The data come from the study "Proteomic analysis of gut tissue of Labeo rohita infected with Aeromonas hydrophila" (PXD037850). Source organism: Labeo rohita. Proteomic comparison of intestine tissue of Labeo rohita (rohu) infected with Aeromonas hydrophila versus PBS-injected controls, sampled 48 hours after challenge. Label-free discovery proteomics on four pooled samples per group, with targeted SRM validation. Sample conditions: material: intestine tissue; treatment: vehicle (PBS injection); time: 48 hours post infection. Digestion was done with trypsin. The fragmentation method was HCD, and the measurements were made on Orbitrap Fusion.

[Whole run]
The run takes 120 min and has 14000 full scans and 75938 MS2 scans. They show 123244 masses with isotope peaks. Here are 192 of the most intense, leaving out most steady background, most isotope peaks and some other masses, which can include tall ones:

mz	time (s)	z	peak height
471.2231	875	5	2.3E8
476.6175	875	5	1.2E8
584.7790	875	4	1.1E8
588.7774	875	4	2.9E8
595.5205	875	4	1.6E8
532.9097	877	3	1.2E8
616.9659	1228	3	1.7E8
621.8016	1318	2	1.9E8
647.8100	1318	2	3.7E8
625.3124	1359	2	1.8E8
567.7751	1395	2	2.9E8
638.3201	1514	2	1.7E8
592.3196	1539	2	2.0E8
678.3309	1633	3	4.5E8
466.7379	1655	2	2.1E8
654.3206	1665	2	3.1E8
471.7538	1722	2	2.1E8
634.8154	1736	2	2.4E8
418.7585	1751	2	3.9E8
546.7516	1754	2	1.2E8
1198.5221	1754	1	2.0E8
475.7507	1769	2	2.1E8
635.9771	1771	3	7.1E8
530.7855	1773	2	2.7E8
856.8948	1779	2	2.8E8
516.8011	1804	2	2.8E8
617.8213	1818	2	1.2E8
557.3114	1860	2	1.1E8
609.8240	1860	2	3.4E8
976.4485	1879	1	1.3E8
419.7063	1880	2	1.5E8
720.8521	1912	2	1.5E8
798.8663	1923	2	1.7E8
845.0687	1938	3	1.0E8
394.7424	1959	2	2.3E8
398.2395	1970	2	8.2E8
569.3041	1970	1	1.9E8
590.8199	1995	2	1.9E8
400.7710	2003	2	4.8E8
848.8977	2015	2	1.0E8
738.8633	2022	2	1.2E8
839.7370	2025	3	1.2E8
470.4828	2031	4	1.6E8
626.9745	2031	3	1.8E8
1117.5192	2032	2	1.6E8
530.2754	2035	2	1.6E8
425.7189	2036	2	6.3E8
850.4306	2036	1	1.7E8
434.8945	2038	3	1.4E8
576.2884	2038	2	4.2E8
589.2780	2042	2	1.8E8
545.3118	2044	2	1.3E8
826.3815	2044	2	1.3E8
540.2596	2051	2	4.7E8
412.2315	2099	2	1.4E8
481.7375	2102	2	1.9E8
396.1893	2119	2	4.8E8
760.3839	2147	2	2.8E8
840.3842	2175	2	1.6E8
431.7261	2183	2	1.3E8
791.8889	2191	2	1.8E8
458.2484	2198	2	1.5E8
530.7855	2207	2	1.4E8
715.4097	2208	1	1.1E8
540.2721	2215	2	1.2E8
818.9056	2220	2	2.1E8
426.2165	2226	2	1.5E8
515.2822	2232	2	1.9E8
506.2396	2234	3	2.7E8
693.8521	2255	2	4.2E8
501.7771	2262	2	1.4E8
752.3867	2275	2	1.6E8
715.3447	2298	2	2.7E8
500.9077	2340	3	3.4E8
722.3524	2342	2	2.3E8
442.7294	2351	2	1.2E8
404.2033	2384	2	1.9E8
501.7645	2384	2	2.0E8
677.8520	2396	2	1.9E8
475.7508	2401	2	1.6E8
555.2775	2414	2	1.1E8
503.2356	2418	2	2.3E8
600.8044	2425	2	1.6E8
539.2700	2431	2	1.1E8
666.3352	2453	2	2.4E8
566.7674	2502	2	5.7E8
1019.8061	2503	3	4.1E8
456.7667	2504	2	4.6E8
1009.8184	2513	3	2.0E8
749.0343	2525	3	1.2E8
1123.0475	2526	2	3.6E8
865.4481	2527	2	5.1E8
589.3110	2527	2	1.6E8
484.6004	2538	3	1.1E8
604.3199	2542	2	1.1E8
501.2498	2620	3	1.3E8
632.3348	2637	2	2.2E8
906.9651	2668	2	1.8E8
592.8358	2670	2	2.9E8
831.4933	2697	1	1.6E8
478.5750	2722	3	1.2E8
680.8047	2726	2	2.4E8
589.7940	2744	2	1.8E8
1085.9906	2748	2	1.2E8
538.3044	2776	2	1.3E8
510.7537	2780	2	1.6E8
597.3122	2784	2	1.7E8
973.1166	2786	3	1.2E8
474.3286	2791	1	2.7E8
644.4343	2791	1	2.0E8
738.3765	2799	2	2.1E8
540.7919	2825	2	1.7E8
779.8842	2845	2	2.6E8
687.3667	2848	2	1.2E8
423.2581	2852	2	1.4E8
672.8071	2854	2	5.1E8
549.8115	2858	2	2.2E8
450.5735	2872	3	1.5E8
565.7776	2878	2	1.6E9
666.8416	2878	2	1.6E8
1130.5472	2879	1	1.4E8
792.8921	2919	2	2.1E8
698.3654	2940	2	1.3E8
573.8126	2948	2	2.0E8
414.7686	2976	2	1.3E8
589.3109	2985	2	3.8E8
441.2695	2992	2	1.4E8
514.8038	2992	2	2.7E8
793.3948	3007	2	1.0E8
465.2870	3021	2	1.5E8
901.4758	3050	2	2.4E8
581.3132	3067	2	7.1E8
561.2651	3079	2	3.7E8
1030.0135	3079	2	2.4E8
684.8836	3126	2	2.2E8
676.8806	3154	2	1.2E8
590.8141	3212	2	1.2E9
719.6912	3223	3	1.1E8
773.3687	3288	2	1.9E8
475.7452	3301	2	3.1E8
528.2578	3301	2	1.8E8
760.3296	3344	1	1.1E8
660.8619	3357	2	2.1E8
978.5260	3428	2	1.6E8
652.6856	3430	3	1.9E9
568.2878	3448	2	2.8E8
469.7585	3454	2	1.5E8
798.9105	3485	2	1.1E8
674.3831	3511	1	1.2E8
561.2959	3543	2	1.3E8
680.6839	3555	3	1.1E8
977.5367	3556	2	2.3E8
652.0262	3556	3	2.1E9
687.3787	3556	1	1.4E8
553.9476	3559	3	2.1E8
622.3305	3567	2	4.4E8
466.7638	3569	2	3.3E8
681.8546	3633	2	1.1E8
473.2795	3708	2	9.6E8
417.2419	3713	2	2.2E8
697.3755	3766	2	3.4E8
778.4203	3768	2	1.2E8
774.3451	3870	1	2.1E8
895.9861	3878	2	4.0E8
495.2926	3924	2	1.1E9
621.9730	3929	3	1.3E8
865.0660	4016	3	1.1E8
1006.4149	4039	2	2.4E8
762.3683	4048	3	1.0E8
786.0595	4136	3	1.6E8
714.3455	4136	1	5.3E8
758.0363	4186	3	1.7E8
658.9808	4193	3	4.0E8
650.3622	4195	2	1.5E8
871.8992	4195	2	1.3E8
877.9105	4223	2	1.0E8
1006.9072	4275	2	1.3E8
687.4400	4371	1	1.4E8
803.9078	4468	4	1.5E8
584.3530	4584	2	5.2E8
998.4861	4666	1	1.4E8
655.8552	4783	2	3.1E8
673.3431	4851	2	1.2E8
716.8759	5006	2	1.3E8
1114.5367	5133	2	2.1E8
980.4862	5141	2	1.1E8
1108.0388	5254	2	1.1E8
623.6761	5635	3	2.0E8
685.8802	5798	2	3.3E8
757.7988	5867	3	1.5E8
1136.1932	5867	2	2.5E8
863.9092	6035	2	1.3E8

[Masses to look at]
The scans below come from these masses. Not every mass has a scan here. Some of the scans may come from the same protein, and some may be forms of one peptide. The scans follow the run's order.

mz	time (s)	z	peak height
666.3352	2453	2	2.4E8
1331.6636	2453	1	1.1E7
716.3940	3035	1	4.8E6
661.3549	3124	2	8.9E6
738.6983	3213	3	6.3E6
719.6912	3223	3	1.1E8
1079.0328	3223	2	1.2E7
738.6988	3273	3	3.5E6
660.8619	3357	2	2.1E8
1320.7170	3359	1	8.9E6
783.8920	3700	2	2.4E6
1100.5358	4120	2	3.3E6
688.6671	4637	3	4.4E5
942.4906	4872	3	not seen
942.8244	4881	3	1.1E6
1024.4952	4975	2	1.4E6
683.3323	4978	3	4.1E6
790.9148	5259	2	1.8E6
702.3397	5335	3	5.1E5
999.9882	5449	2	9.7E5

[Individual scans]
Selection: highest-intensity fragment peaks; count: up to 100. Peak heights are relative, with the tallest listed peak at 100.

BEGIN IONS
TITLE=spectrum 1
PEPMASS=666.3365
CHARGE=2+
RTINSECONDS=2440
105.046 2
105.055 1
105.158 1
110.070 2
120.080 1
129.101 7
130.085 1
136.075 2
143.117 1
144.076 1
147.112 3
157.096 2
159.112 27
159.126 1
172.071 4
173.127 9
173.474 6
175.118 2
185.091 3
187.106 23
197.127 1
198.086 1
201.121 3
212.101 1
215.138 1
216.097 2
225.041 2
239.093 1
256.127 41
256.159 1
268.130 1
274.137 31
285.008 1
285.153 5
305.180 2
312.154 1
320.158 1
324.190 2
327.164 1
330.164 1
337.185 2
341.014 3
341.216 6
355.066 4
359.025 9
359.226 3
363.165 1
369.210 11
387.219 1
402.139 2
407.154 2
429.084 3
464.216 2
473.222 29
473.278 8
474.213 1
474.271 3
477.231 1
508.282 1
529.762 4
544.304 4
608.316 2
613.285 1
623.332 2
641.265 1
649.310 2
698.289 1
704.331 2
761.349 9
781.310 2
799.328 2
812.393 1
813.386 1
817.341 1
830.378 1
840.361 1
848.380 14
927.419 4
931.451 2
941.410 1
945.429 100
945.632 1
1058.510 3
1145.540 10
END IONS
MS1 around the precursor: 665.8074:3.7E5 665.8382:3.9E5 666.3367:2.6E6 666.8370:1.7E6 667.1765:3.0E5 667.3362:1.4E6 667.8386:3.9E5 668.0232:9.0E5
Top hit: SVSLPSGC[Carbamidomethyl]APAGTK
Estimated confidence: secure, 99%
Source protein: trypsin (ROHU_005031, A0A498LRA4)
Marked peaks: 945.429 (y_10), 256.127 (b_3-H2O), 274.137 (b_3), 473.222 (y_10++), 159.112 (a_2), 187.106 (b_2), 848.380 (y_9), 369.210 (b_4-H2O), 1145.540 (y_12), 173.127 (int SL-CO), 761.349 (y_8), 473.278 (y_5), 129.101 (y_1-H2O), 544.304 (y_6), 927.419 (y_10-H2O), 529.762 (y_11++), 185.091 (int PS), 359.226 (a_4), 201.121 (int SL), 1058.510 (y_11), 147.112 (y_1), 464.216 (y_10-H2O++), 704.331 (y_7), 157.096 (int PS-CO), 305.180 (y_3), 402.139 (int PSGC[Carbamidomethyl]), 830.378 (y_9-H2O), 327.164 (int PAGT), 387.219 (b_4), 130.085 (y_1-NH3)

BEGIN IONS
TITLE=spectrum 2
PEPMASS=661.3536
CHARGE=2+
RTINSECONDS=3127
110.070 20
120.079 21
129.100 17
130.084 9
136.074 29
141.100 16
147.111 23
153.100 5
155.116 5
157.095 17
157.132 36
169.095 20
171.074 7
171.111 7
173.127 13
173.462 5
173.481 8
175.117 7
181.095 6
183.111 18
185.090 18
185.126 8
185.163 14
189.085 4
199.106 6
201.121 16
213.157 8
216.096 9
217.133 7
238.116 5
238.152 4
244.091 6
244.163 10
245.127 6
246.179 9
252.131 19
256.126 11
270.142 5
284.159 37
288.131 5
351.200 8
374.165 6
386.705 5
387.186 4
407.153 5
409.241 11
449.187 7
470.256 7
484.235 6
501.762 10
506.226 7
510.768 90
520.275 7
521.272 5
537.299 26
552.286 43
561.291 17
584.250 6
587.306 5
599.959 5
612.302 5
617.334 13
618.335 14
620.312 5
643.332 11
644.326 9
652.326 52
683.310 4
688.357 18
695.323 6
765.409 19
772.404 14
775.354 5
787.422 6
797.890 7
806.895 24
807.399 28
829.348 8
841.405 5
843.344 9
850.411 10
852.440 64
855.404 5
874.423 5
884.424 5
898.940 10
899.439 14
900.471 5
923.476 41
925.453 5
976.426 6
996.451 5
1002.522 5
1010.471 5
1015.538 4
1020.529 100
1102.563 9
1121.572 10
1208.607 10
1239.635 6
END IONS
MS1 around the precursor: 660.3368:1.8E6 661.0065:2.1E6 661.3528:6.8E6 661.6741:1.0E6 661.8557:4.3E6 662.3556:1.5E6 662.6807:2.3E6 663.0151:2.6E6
Top hit: LSTPASIN[Deamidated]QYVK
Estimated confidence: secure, 99%
Source protein: trypsin (ROHU_005031, A0A498LRA4)
Marked peaks: 1020.529 (y_9), 510.768 (y_9++), 852.440 (y_7), 652.326 (y_5), 552.286 (y_10-H2O++), 923.476 (y_8), 284.159 (b_3-H2O), 136.074 (imm Y), 537.299 (y_4), 147.111 (y_1), 169.095 (int PA), 765.409 (y_6), 252.131 (int TPA-H2O), 183.111 (b_2-H2O), 561.291 (y_10++), 129.100 (y_1-H2O), 201.121 (b_2), 141.100 (int PA-CO), 173.127 (a_2), 256.126 (int PAS), 409.241 (y_3), 501.762 (y_9-H2O++), 1208.607 (y_11), 1121.572 (y_10), 246.179 (y_2), 216.096 (int N[Deamidated]Q-CO), 130.084 (y_1-NH3), 470.256 (b_5), 171.074 (int ST-H2O), 171.111 (int TP-CO), 520.275 (y_4-NH3), 484.235 (int PASIN[Deamidated]), 244.091 (int N[Deamidated]Q), 199.106 (int TP), 181.095 (int TP-H2O), 1002.522 (y_9-H2O), 270.142 (int TPA), 238.116 (int PAS-H2O), 407.153 (int N[Deamidated]QY), 387.186 (int ASIN[Deamidated]), 189.085 (int ST)

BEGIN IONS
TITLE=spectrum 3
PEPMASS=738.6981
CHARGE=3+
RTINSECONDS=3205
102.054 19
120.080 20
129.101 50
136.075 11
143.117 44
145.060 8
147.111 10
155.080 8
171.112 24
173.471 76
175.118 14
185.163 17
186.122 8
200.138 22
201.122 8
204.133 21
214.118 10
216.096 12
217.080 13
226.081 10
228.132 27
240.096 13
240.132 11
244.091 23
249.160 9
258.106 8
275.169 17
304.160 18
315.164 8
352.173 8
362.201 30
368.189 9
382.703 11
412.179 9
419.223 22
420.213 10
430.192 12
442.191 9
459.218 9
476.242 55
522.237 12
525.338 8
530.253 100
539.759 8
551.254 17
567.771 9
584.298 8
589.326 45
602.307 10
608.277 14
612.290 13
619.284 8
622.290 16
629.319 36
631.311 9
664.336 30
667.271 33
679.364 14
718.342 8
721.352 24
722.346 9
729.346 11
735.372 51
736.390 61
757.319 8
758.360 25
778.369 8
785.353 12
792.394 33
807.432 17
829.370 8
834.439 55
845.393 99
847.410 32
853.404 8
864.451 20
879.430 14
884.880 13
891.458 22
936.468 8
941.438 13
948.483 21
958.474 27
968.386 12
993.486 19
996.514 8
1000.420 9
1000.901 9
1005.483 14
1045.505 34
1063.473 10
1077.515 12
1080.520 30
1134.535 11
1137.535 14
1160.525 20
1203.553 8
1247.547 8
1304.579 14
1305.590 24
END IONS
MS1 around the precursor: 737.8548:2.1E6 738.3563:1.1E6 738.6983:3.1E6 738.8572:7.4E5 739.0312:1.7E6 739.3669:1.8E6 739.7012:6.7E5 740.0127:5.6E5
Top hit: unknown

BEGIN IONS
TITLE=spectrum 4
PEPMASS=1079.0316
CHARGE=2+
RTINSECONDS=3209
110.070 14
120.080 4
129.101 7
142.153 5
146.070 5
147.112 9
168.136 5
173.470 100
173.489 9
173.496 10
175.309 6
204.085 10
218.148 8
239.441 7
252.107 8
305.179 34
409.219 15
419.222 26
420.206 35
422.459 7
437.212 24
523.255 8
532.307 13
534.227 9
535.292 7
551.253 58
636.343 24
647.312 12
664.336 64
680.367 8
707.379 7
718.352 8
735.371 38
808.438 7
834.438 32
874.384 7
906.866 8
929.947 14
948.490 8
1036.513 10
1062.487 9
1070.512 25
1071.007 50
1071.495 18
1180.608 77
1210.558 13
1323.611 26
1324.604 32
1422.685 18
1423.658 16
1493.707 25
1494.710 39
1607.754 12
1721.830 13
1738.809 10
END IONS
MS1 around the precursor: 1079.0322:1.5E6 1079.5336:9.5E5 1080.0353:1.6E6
Top hit: LGEHNIAVNEGSEQFINSAK
Estimated confidence: secure, 99%
Source protein: trypsin (ROHU_005031, A0A498LRA4)
Marked peaks: 664.336 (b_6), 551.253 (b_5), 1071.007 (precursor-NH3++ 13C), 1494.710 (y_14 13C), 735.371 (b_7), 305.179 (y_3), 834.438 (b_8), 1324.604 (y_12 13C), 1323.611 (y_12), 419.222 (y_4), 1070.512 (precursor-NH3++), 1493.707 (y_14), 636.343 (a_6), 437.212 (b_4), 1422.685 (y_13), 409.219 (a_4), 110.070 (imm H), 532.307 (y_5), 647.312 (b_6-NH3), 1607.754 (b_15-H2O), 1738.809 (b_16), 534.227 (b_5-NH3), 147.112 (y_1), 718.352 (b_7-NH3), 523.255 (a_5), 252.107 (int HN), 218.148 (y_2), 948.490 (b_9), 707.379 (a_7), 129.101 (y_1-H2O), 120.080 (imm F)

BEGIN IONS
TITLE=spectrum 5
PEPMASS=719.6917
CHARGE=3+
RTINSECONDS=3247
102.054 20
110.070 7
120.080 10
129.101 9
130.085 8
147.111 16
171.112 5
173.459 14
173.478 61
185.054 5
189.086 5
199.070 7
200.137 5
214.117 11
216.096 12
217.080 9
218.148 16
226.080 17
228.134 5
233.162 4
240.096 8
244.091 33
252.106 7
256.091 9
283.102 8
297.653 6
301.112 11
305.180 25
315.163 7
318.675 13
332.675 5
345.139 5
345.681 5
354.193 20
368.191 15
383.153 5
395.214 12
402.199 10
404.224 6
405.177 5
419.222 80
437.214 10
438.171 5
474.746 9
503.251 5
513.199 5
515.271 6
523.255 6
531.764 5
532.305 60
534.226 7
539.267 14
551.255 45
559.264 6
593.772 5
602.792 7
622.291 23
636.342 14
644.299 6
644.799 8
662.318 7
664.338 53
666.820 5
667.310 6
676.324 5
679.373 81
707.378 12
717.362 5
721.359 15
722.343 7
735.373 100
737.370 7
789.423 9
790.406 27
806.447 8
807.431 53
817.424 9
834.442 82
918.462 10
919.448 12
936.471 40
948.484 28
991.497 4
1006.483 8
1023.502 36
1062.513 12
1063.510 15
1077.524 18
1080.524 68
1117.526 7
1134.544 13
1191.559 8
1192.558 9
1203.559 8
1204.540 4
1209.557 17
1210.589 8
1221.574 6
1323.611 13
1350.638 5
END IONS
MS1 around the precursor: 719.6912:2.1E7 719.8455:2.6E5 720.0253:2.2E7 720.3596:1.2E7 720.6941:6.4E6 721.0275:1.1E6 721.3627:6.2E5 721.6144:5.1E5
The same neutral mass as scan 4, at another charge. Shared peaks include scan 4's b_8, b_9, y_1, y_2, y_3, y_4, y_5 and y_12.
Top hit: LGEHNIAVNEGSEQFINSAK
Estimated confidence: secure, 99%
Source protein: trypsin (ROHU_005031, A0A498LRA4)
Marked peaks: 735.373 (b_7), 834.442 (b_8), 679.373 (y_6), 419.222 (y_4), 1080.524 (y_10), 532.305 (y_5), 664.338 (b_6), 807.431 (y_7), 551.255 (b_5), 936.471 (y_8), 1023.502 (y_9), 244.091 (int NE), 948.484 (b_9), 790.406 (y_7-NH3), 305.180 (y_3), 102.054 (imm E), 1077.524 (b_10), 1209.557 (y_11), 226.080 (int NE-H2O), 218.148 (y_2), 147.111 (y_1), 368.191 (b_7++), 1063.510 (y_10-H2O 13C), 636.342 (a_6), 539.267 (b_10++), 1323.611 (y_12), 1134.544 (b_11), 395.214 (y_7-H2O++), 707.378 (a_7), 216.096 (int NE-CO), 919.448 (y_8-NH3), 1062.513 (y_10-H2O), 214.117 (int VN), 301.112 (int NEG), 918.462 (y_8-H2O), 402.199 (y_4-NH3), 437.214 (b_4), 120.080 (imm F), 789.423 (y_7-H2O), 474.746 (b_9++), 1192.558 (y_11-H2O 13C), 217.080 (int SE), 129.101 (y_1-H2O), 1006.483 (y_9-NH3), 806.447 (a_8), 1203.559 (b_12-H2O), 130.085 (y_1-NH3), 283.102 (int NEG-H2O), 1191.559 (y_11-H2O), 252.106 (int HN), 199.070 (int SE-H2O), 1117.526 (b_11-NH3), 110.070 (imm H), 534.226 (b_5-NH3), 315.163 (int INS), 559.264 (b_11-NH3++), 1221.574 (b_12), 503.251 (y_9-H2O++), 717.362 (b_7-H2O), 171.112 (b_2), 332.675 (b_6++), 531.764 (y_10-H2O++), 228.134 (int NI), 189.086 (int SE-CO), 345.139 (int SEQ), 405.177 (int EQF), 438.171 (int GEHN), 200.137 (y_2-H2O), 1204.540 (b_12-NH3)

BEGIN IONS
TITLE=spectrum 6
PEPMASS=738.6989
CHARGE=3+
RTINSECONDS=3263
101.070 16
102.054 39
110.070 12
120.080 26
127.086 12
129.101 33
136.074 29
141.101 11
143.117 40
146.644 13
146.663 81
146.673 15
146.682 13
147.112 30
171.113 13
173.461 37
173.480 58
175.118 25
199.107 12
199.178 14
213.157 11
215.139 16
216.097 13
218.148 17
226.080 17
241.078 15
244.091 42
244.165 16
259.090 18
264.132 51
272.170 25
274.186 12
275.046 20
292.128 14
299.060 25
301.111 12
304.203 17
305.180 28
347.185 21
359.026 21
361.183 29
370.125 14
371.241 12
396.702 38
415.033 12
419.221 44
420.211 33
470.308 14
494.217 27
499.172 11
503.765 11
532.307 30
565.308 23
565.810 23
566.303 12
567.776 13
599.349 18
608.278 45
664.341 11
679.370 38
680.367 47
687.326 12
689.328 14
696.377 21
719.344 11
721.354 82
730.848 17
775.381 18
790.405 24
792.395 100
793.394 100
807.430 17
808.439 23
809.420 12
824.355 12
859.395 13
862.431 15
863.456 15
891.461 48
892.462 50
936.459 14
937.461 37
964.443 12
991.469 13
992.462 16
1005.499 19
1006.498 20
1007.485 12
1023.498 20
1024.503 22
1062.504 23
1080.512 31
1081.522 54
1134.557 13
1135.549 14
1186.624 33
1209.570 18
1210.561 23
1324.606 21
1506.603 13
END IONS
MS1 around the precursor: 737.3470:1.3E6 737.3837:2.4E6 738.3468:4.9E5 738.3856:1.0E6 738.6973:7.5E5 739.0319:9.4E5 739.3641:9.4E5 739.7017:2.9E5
Top hit: LGEH[Carbamidomethyl]NIAVNEGSEQFINSAK
Estimated confidence: uncertain, 40%
Competing matches: [Carbamidomethyl]-LGEHNIAVNEGSEQFINSAK (outside chance, 20%); LGE[Carbamidomethyl]HNIAVNEGSEQFINSAK (outside chance, 10%); another sequence or form (outside chance, 30%)
Localization is not certain.
Source protein: trypsin (ROHU_005031, A0A498LRA4), if the peptide is right
Marked peaks, assuming the first: 793.394 (b_7 13C), 792.395 (b_7), 721.354 (b_6), 892.462 (b_8 13C), 891.461 (b_8), 608.278 (b_5), 419.221 (y_4), 143.117 (a_2), 102.054 (imm E), 679.370 (y_6), 396.702 (b_7++), 129.101 (y_1-H2O), 1080.512 (y_10), 147.112 (y_1), 532.307 (y_5), 361.183 (b_6++), 305.180 (y_3), 120.080 (imm F), 790.405 (y_7-NH3), 1062.504 (y_10-H2O), 1024.503 (y_9 13C), 1023.498 (y_9), 1006.498 (y_9-NH3), 1005.499 (b_9), 1209.570 (y_11), 775.381 (b_7-NH3), 218.148 (y_2), 807.430 (y_7), 101.070 (imm Q), 936.459 (y_8), 171.113 (b_2), 1134.557 (b_10), 567.776 (b_10++), 301.111 (int NEG), 110.070 (imm H)

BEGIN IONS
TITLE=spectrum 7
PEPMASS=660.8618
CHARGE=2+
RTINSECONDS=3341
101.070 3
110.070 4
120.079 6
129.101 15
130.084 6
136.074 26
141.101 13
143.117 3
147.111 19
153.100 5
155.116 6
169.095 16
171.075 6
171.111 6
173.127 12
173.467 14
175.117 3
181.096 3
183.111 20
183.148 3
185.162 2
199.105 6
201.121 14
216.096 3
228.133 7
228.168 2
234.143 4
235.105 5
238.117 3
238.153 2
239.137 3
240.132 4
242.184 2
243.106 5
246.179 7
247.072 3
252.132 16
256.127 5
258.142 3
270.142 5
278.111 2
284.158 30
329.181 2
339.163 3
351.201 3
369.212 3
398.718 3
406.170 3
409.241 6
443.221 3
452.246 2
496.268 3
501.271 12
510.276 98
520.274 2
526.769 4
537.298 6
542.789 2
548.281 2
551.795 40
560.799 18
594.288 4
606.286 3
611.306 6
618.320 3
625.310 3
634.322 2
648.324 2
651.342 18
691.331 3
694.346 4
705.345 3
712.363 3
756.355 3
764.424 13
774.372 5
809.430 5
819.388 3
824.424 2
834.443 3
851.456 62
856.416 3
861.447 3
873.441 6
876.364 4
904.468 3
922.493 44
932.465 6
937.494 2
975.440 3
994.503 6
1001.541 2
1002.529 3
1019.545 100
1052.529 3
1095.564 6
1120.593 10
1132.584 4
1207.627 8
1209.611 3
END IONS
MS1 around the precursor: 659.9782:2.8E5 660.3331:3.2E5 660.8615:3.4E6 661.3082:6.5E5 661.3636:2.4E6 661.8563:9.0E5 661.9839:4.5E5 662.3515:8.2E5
Against scan 2, this peptide measures about 0.98 Da lighter. Shared peaks include scan 2's b_2, y_1, y_2, y_3 and y_4. Shifted by that mass: that scan's y_5 to 651.342, y_6 to 764.424, y_7 to 851.456, y_8 to 922.493, y_9 to 1019.545.
Top hit: LSTPASINQYVK
Estimated confidence: secure, 99%
Source protein: trypsin (ROHU_005031, A0A498LRA4)
Marked peaks: 1019.545 (y_9), 510.276 (y_9++), 851.456 (y_7), 922.493 (y_8), 551.795 (y_10-H2O++), 284.158 (b_3-H2O), 136.074 (imm Y), 183.111 (b_2-H2O), 147.111 (y_1), 560.799 (y_10++), 651.342 (y_5), 169.095 (int PA), 252.132 (int TPA-H2O), 129.101 (y_1-H2O), 201.121 (b_2), 764.424 (y_6), 141.101 (int PA-CO), 173.127 (a_2), 501.271 (y_9-H2O++), 1120.593 (y_10), 1207.627 (y_11), 246.179 (y_2), 171.111 (int TP-CO), 611.306 (int PASINQ), 199.105 (int TP), 409.241 (y_3), 130.084 (y_1-NH3), 537.298 (y_4), 243.106 (int NQ), 256.127 (int PAS), 270.142 (int TPA), 369.212 (int PASI), 443.221 (int SINQ), 406.170 (int NQY), 101.070 (imm Q), 181.096 (int TP-H2O), 238.117 (int PAS-H2O), 452.246 (b_5-H2O), 1001.541 (y_9-H2O), 520.274 (y_4-NH3), 228.168 (y_2-H2O)
Apparently also in the isolation window: LNTGQALEYVSK/2 at m/z 661.85, with 228.133 (b_2), 234.143 (y_2), 329.181 (b_3), 809.430 (y_7), 937.494 (y_8), 1095.564 (y_10)

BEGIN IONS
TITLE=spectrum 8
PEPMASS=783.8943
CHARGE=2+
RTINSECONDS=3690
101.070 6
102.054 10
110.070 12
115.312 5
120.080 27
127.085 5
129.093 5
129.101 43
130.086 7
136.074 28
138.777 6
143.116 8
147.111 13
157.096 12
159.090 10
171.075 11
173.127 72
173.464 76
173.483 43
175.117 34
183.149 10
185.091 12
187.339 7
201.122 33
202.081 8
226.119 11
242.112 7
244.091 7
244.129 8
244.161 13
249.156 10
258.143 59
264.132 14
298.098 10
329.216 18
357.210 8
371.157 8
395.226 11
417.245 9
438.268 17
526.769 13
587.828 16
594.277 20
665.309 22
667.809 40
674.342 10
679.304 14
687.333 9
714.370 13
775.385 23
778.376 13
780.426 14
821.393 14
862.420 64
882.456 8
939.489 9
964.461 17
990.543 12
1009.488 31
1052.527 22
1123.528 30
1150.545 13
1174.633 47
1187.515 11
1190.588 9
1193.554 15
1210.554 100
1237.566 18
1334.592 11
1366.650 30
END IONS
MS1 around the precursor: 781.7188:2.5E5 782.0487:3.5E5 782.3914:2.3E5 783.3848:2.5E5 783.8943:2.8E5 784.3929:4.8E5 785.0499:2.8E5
Top hit: SIGVSNFSTEQLER
Estimated confidence: secure, 99%
Source protein: Tyrosine aminotransferase (ROHU_022038, A0A498MY15)
Marked peaks: 1210.554 (y_10), 173.127 (a_2), 862.420 (y_7), 258.143 (b_3), 129.101 (int GV-CO), 175.117 (y_1), 201.122 (b_2), 1009.488 (y_8), 1123.528 (y_9), 1366.650 (y_12), 120.080 (imm F), 775.385 (y_6), 329.216 (a_4), 157.096 (int GV), 674.342 (y_5), 102.054 (imm E), 417.245 (y_3), 244.129 (int GVS), 357.210 (b_4), 202.081 (int SN), 101.070 (imm Q)

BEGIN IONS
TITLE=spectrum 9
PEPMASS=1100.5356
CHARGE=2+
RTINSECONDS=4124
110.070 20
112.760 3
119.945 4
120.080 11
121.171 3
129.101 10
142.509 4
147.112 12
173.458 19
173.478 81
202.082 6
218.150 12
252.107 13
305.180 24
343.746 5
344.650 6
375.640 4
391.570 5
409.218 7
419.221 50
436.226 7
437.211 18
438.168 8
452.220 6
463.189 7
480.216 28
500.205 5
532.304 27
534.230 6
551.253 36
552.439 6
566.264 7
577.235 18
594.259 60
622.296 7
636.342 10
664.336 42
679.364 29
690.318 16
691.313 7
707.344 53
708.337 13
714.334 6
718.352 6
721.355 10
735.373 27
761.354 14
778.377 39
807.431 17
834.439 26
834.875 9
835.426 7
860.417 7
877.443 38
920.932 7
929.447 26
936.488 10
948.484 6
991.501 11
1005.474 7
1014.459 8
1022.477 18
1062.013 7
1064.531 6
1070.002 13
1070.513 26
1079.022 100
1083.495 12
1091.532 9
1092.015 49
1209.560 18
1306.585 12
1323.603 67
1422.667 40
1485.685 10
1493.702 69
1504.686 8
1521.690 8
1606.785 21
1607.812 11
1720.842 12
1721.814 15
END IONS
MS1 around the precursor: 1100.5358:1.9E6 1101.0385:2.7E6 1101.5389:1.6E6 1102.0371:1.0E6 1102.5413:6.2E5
Against scan 5, this peptide measures about 43.00 Da heavier. Recurring here: scan 5's y_3, y_4, y_5, y_6, y_7, y_8, y_11 and y_12. Shifted by that mass: that scan's b_4 to 480.216, b_5 to 594.259, b_6 to 707.344, b_7 to 778.377, b_8 to 877.443.
Top hit: [Carbamyl]-LGEHNIAVNEGSEQFINSAK
Estimated confidence: probable, 85%
Competing matches: another sequence or form (outside chance, 15%)
Source protein: trypsin (ROHU_005031, A0A498LRA4)
Marked peaks: 1493.702 (y_14), 1323.603 (y_12), 594.259 (b_5), 707.344 (b_6), 419.221 (y_4), 1092.015 (precursor-NH3++), 1422.667 (y_13), 778.377 (b_7), 877.443 (b_8), 679.364 (y_6), 480.216 (b_4), 532.304 (y_5), 929.447 (y_17++), 305.180 (y_3), 1606.785 (y_15), 110.070 (imm H), 1209.560 (y_11), 1022.477 (y_19++), 577.235 (b_5-NH3), 807.431 (y_7), 690.318 (b_6-NH3), 761.354 (b_14++), 252.107 (int HN), 1306.585 (y_12-NH3), 1720.842 (y_16), 218.150 (y_2), 147.112 (y_1), 991.501 (b_9), 120.080 (imm F), 129.101 (a_1), 936.488 (y_8), 834.875 (b_15++), 1091.532 (precursor-H2O++), 1521.690 (b_14), 438.168 (int GEHN), 436.226 (int HNIA), 1005.474 (y_9-H2O), 566.264 (a_5), 920.932 (y_17-NH3++), 860.417 (b_8-NH3), 202.082 (int NS), 452.220 (a_4)

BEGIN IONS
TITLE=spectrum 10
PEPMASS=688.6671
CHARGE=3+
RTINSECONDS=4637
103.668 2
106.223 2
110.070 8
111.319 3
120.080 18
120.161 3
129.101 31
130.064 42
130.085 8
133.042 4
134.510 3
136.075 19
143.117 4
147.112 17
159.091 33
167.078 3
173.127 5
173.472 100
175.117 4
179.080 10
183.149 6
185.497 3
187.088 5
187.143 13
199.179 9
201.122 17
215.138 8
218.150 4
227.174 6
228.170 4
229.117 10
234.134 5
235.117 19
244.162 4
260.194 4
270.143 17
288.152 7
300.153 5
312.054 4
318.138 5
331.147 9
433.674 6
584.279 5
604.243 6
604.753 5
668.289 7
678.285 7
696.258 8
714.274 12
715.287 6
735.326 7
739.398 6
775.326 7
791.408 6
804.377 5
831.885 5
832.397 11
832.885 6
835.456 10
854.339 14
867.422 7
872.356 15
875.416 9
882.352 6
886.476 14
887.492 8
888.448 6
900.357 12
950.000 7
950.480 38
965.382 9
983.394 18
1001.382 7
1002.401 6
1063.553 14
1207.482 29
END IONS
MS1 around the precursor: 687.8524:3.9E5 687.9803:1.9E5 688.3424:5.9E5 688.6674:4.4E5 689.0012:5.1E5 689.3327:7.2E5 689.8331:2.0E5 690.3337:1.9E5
Top hit: HPNYDSWTIDSDIM[Oxidation]LIK
Estimated confidence: probable, 90%
Source protein: trypsin (ROHU_005031, A0A498LRA4)
Marked peaks: 950.480 (y_8), 159.091 (imm W), 129.101 (y_1-H2O), 136.075 (imm Y), 235.117 (b_2), 983.394 (b_8-H2O), 147.112 (y_1), 1063.553 (y_9), 886.476 (y_8-CH4SO), 187.143 (y_3++), 714.274 (b_6), 900.357 (b_7), 835.456 (y_7), 331.147 (b_3-H2O), 130.085 (y_1-NH3), 110.070 (imm H), 882.352 (b_7-H2O), 260.194 (y_2)

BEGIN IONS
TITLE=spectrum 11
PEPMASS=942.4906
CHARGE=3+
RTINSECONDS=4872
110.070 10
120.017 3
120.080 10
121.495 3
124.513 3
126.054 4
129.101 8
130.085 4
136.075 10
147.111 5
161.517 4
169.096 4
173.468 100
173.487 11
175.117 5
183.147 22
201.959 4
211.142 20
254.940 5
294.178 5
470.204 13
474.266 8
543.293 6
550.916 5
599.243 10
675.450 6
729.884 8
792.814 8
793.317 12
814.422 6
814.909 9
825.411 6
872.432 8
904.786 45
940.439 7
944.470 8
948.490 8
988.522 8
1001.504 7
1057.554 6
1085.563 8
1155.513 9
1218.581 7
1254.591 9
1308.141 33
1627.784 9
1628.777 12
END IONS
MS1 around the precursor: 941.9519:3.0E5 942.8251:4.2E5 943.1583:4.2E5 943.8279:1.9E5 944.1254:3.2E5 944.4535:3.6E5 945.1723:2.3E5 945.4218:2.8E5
Top hit: IPPAVNQVELHPYLVQSDLIEYC[Carbamidomethyl]K
Estimated confidence: probable, 90%
Source protein: Tyrosine aminotransferase (ROHU_022038, A0A498MY15)
Marked peaks: 904.786 (y_23+++), 1308.141 (y_22++), 183.147 (a_2), 211.142 (b_2), 470.204 (y_3), 1628.777 (y_13 13C), 599.243 (y_4), 110.070 (imm H), 136.075 (imm Y), 1155.513 (y_9), 1627.784 (y_13), 1254.591 (y_10), 729.884 (b_13++), 872.432 (y_22+++), 129.101 (y_1-H2O), 940.439 (y_7), 1057.554 (b_19++), 825.411 (y_6), 147.111 (y_1), 130.085 (y_1-NH3)

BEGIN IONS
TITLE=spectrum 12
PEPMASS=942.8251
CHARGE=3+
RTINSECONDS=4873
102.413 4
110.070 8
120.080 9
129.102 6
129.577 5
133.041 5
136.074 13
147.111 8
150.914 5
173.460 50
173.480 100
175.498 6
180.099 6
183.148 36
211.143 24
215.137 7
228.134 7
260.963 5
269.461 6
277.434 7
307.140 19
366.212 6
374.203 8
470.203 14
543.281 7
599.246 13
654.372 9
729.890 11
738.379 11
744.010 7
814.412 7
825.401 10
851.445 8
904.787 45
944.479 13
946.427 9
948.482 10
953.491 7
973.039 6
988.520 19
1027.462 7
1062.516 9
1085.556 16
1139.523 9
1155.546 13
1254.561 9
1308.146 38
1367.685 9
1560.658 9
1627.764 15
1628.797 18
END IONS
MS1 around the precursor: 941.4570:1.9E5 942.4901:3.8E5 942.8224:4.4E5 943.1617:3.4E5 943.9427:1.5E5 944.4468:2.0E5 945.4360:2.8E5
Top hit: IPPAVNQVELHPYLVQSDLIEYC[Carbamidomethyl]K at M+1
Estimated confidence: probable, 90%
Source protein: Tyrosine aminotransferase (ROHU_022038, A0A498MY15)
Marked peaks: 904.787 (y_23+++), 1308.146 (y_22++), 183.148 (a_2), 211.143 (b_2), 307.140 (y_2), 1627.764 (y_13), 470.203 (y_3), 136.074 (imm Y), 1155.546 (y_9), 599.246 (y_4), 729.890 (b_13++), 825.401 (y_6), 1367.685 (y_11), 374.203 (int PYL), 147.111 (y_1), 110.070 (imm H), 814.412 (y_13++), 1027.462 (y_8), 129.102 (y_1-H2O), 133.041 (imm C(cam))

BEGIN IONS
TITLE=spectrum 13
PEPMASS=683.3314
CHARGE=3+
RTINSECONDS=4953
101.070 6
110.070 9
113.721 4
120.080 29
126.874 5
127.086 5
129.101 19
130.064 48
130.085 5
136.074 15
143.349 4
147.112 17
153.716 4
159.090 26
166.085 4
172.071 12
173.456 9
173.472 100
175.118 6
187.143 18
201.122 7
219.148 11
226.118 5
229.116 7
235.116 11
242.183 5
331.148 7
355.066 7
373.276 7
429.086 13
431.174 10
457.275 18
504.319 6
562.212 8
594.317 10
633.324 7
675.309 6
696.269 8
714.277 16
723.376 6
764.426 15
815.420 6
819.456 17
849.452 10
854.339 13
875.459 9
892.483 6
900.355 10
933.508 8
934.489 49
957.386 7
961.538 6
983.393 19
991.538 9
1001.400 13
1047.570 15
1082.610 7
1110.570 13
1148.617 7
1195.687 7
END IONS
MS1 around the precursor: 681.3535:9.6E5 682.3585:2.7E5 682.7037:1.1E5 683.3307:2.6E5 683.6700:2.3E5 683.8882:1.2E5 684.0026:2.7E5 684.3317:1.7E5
Compared with scan 10, this peptide measures about 16.01 Da lighter. Shared peaks include that scan's b_2, b_6, b_7, y_1 and y_3++. Shifted by that mass: scan 10's y_7 to 819.456, y_8 to 934.489, y_9 to 1047.570.
Top hit: HPNYDSWTIDSDIMLIK
Estimated confidence: secure, 99%
Source protein: trypsin (ROHU_005031, A0A498LRA4)
Marked peaks: 934.489 (y_8), 159.090 (imm W), 129.101 (y_1-H2O), 983.393 (b_8-H2O), 187.143 (y_3++), 819.456 (y_7), 147.112 (y_1), 714.277 (b_6), 1047.570 (y_9), 136.074 (imm Y), 1001.400 (b_8), 235.116 (b_2), 900.355 (b_7), 431.174 (int IDSD), 110.070 (imm H), 696.269 (b_6-H2O), 1148.617 (y_10), 373.276 (y_3), 331.148 (b_3-H2O), 504.319 (y_4), 242.183 (y_2-H2O), 130.085 (y_1-NH3)

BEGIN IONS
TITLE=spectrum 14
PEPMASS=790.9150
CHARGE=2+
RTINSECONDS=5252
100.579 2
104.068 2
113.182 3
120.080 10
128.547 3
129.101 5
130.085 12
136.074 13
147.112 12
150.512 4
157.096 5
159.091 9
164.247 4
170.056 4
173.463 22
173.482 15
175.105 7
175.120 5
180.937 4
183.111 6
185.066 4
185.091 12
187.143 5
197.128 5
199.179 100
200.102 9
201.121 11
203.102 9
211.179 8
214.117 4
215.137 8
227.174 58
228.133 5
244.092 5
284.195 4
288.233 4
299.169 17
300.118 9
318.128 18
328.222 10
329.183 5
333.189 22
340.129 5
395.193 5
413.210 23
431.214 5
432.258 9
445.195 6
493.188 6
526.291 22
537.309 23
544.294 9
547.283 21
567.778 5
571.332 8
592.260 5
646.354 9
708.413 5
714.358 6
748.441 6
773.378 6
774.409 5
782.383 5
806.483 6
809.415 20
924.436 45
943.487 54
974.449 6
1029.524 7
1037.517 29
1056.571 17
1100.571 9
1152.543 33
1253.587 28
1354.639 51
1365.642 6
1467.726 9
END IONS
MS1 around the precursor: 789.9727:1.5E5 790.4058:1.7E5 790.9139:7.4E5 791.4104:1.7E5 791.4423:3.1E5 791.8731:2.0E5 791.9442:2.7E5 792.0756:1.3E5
Top hit: ILTTDIDYVDVWK
Estimated confidence: secure, 99%
Source protein: Tyrosine aminotransferase (ROHU_022038, A0A498MY15)
Marked peaks: 199.179 (a_2), 227.174 (b_2), 1354.639 (y_11), 924.436 (y_7), 1152.543 (y_9), 1037.517 (y_8), 1253.587 (y_10), 333.189 (y_2), 526.291 (b_5-H2O), 547.283 (y_4), 809.415 (y_6), 318.128 (int TTD), 136.074 (imm Y), 147.112 (y_1), 185.091 (int TT-H2O), 130.085 (y_1-NH3), 328.222 (b_3), 159.091 (imm W), 300.118 (int TTD-H2O), 432.258 (y_3), 646.354 (y_5), 544.294 (b_5), 1467.726 (y_12), 203.102 (int TT), 215.137 (int LT), 175.105 (int TT-CO), 493.188 (int DYVD), 197.128 (int LT-H2O), 129.101 (y_1-H2O), 431.214 (int LTTD), 567.778 (y_9-H2O++), 187.143 (int LT-CO), 782.383 (precursor-NH3++)

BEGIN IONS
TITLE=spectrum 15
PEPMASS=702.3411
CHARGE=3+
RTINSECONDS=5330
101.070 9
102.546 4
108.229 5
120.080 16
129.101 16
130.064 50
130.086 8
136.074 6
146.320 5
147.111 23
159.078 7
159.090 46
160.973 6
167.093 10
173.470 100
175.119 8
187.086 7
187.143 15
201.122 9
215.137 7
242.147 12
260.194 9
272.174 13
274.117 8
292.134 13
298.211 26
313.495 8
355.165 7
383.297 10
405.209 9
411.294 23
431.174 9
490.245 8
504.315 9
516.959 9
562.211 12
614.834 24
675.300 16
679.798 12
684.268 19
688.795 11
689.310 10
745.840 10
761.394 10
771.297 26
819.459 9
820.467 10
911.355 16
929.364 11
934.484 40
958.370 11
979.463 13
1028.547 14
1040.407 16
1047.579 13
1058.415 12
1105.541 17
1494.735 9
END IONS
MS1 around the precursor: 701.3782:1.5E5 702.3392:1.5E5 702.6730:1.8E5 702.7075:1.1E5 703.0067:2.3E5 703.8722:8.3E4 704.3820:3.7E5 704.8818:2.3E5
Relative to scan 13, the neutral mass is about 57.03 Da heavier. Shared peaks include scan 13's y_1, y_3++, y_4, y_7, y_8 and y_9. Shifted by that mass: that scan's b_6 to 771.297, b_8 to 1058.415.
Top hit: H[Carbamidomethyl]PNYDSWTIDSDIMLIK
Estimated confidence: uncertain, 55%
Competing matches: [Carbamidomethyl]-HPNYDSWTIDSDIMLIK (outside chance, 10%); another sequence or form (outside chance, 35%)
Localization is not certain.
Source protein: trypsin (ROHU_005031, A0A498LRA4), if the peptide is right
Marked peaks, assuming the first: 159.090 (imm W), 934.484 (y_8), 771.297 (b_6), 147.111 (y_1), 684.268 (b_5), 129.101 (y_1-H2O), 1040.407 (b_8-H2O), 187.143 (y_3++), 1047.579 (y_9), 292.134 (b_2), 1058.415 (b_8), 167.093 (a_1), 504.315 (y_4), 431.174 (int IDSD), 260.194 (y_2), 819.459 (y_7), 130.086 (y_1-NH3), 136.074 (imm Y)

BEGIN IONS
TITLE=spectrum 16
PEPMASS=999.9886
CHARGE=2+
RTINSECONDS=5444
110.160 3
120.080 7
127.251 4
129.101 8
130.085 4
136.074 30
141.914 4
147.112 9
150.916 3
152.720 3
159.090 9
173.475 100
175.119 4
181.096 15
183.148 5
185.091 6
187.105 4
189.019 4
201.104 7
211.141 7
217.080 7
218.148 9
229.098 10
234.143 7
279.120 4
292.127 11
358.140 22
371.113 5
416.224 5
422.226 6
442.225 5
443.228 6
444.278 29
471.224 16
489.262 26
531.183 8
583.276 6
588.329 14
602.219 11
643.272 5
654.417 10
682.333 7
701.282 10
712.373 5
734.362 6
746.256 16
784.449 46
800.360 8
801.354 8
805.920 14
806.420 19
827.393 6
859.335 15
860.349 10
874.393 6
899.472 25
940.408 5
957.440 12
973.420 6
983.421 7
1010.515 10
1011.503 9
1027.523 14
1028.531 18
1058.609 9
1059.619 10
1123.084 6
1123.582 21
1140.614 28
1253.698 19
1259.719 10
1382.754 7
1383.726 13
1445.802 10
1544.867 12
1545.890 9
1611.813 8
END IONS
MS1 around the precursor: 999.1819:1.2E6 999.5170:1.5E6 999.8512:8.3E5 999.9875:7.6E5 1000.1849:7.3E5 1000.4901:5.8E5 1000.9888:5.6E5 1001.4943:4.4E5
Top hit: GDTDPMELLQDPVVGDVAK
Estimated confidence: secure, 99%
Source protein: Tyrosine aminotransferase (ROHU_022038, A0A498MY15)
Marked peaks: 784.449 (y_8), 1140.614 (y_11), 489.262 (y_5), 899.472 (y_9), 358.140 (int PME), 1123.582 (y_11-NH3), 1253.698 (y_12), 806.420 (y_15++ 13C), 1028.531 (y_10 13C), 746.256 (b_7), 471.224 (int PMEL), 859.335 (b_8), 588.329 (y_6), 1027.523 (y_10), 805.920 (y_15++), 1010.515 (y_10-NH3), 218.148 (y_2), 147.112 (y_1), 129.101 (y_1-H2O), 1382.754 (y_13), 371.113 (b_4-H2O), 130.085 (y_1-NH3)

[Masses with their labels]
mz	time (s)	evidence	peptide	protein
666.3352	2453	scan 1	SVSLPSGC[Carbamidomethyl]APAGTK	trypsin (A0A498LRA4)
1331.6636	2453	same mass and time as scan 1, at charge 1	SVSLPSGC[Carbamidomethyl]APAGTK	trypsin (A0A498LRA4)
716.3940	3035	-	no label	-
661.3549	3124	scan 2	LSTPASIN[Deamidated]QYVK	trypsin (A0A498LRA4)
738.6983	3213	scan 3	no label	-
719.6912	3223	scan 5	LGEHNIAVNEGSEQFINSAK	trypsin (A0A498LRA4)
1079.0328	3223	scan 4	LGEHNIAVNEGSEQFINSAK	trypsin (A0A498LRA4)
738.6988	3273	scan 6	LGEH[Carbamidomethyl]NIAVNEGSEQFINSAK (only a guess)	trypsin (A0A498LRA4), if the peptide is right
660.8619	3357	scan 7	LSTPASINQYVK	trypsin (A0A498LRA4)
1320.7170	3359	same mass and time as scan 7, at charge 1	LSTPASINQYVK	trypsin (A0A498LRA4)
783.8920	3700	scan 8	SIGVSNFSTEQLER	Tyrosine aminotransferase (A0A498MY15)
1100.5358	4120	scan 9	[Carbamyl]-LGEHNIAVNEGSEQFINSAK	trypsin (A0A498LRA4)
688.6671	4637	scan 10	HPNYDSWTIDSDIM[Oxidation]LIK	trypsin (A0A498LRA4)
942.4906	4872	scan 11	IPPAVNQVELHPYLVQSDLIEYC[Carbamidomethyl]K	Tyrosine aminotransferase (A0A498MY15)
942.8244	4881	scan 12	IPPAVNQVELHPYLVQSDLIEYC[Carbamidomethyl]K at M+1	Tyrosine aminotransferase (A0A498MY15)
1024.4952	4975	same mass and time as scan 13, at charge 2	HPNYDSWTIDSDIMLIK	trypsin (A0A498LRA4)
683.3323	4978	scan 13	HPNYDSWTIDSDIMLIK	trypsin (A0A498LRA4)
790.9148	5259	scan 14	ILTTDIDYVDVWK	Tyrosine aminotransferase (A0A498MY15)
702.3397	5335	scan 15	H[Carbamidomethyl]PNYDSWTIDSDIMLIK (uncertain)	trypsin (A0A498LRA4), if the peptide is right
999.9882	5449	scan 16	GDTDPMELLQDPVVGDVAK	Tyrosine aminotransferase (A0A498MY15)

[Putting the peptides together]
- Scans 1, 2, 4, 5, 7, 9, 10 and 13: 4 peptides of trypsin (ROHU_005031, A0A498LRA4). These scans cover residues 70-89 and 93-135 of its 242 residues. Scans 6 and 15 may belong here too.
- Scans 8, 11, 12, 14 and 16: 4 peptides of Tyrosine aminotransferase (ROHU_022038, A0A498MY15). These scans cover residues 992-1004, 1017-1030, 1037-1060 and 1084-1102 of its 1166 residues.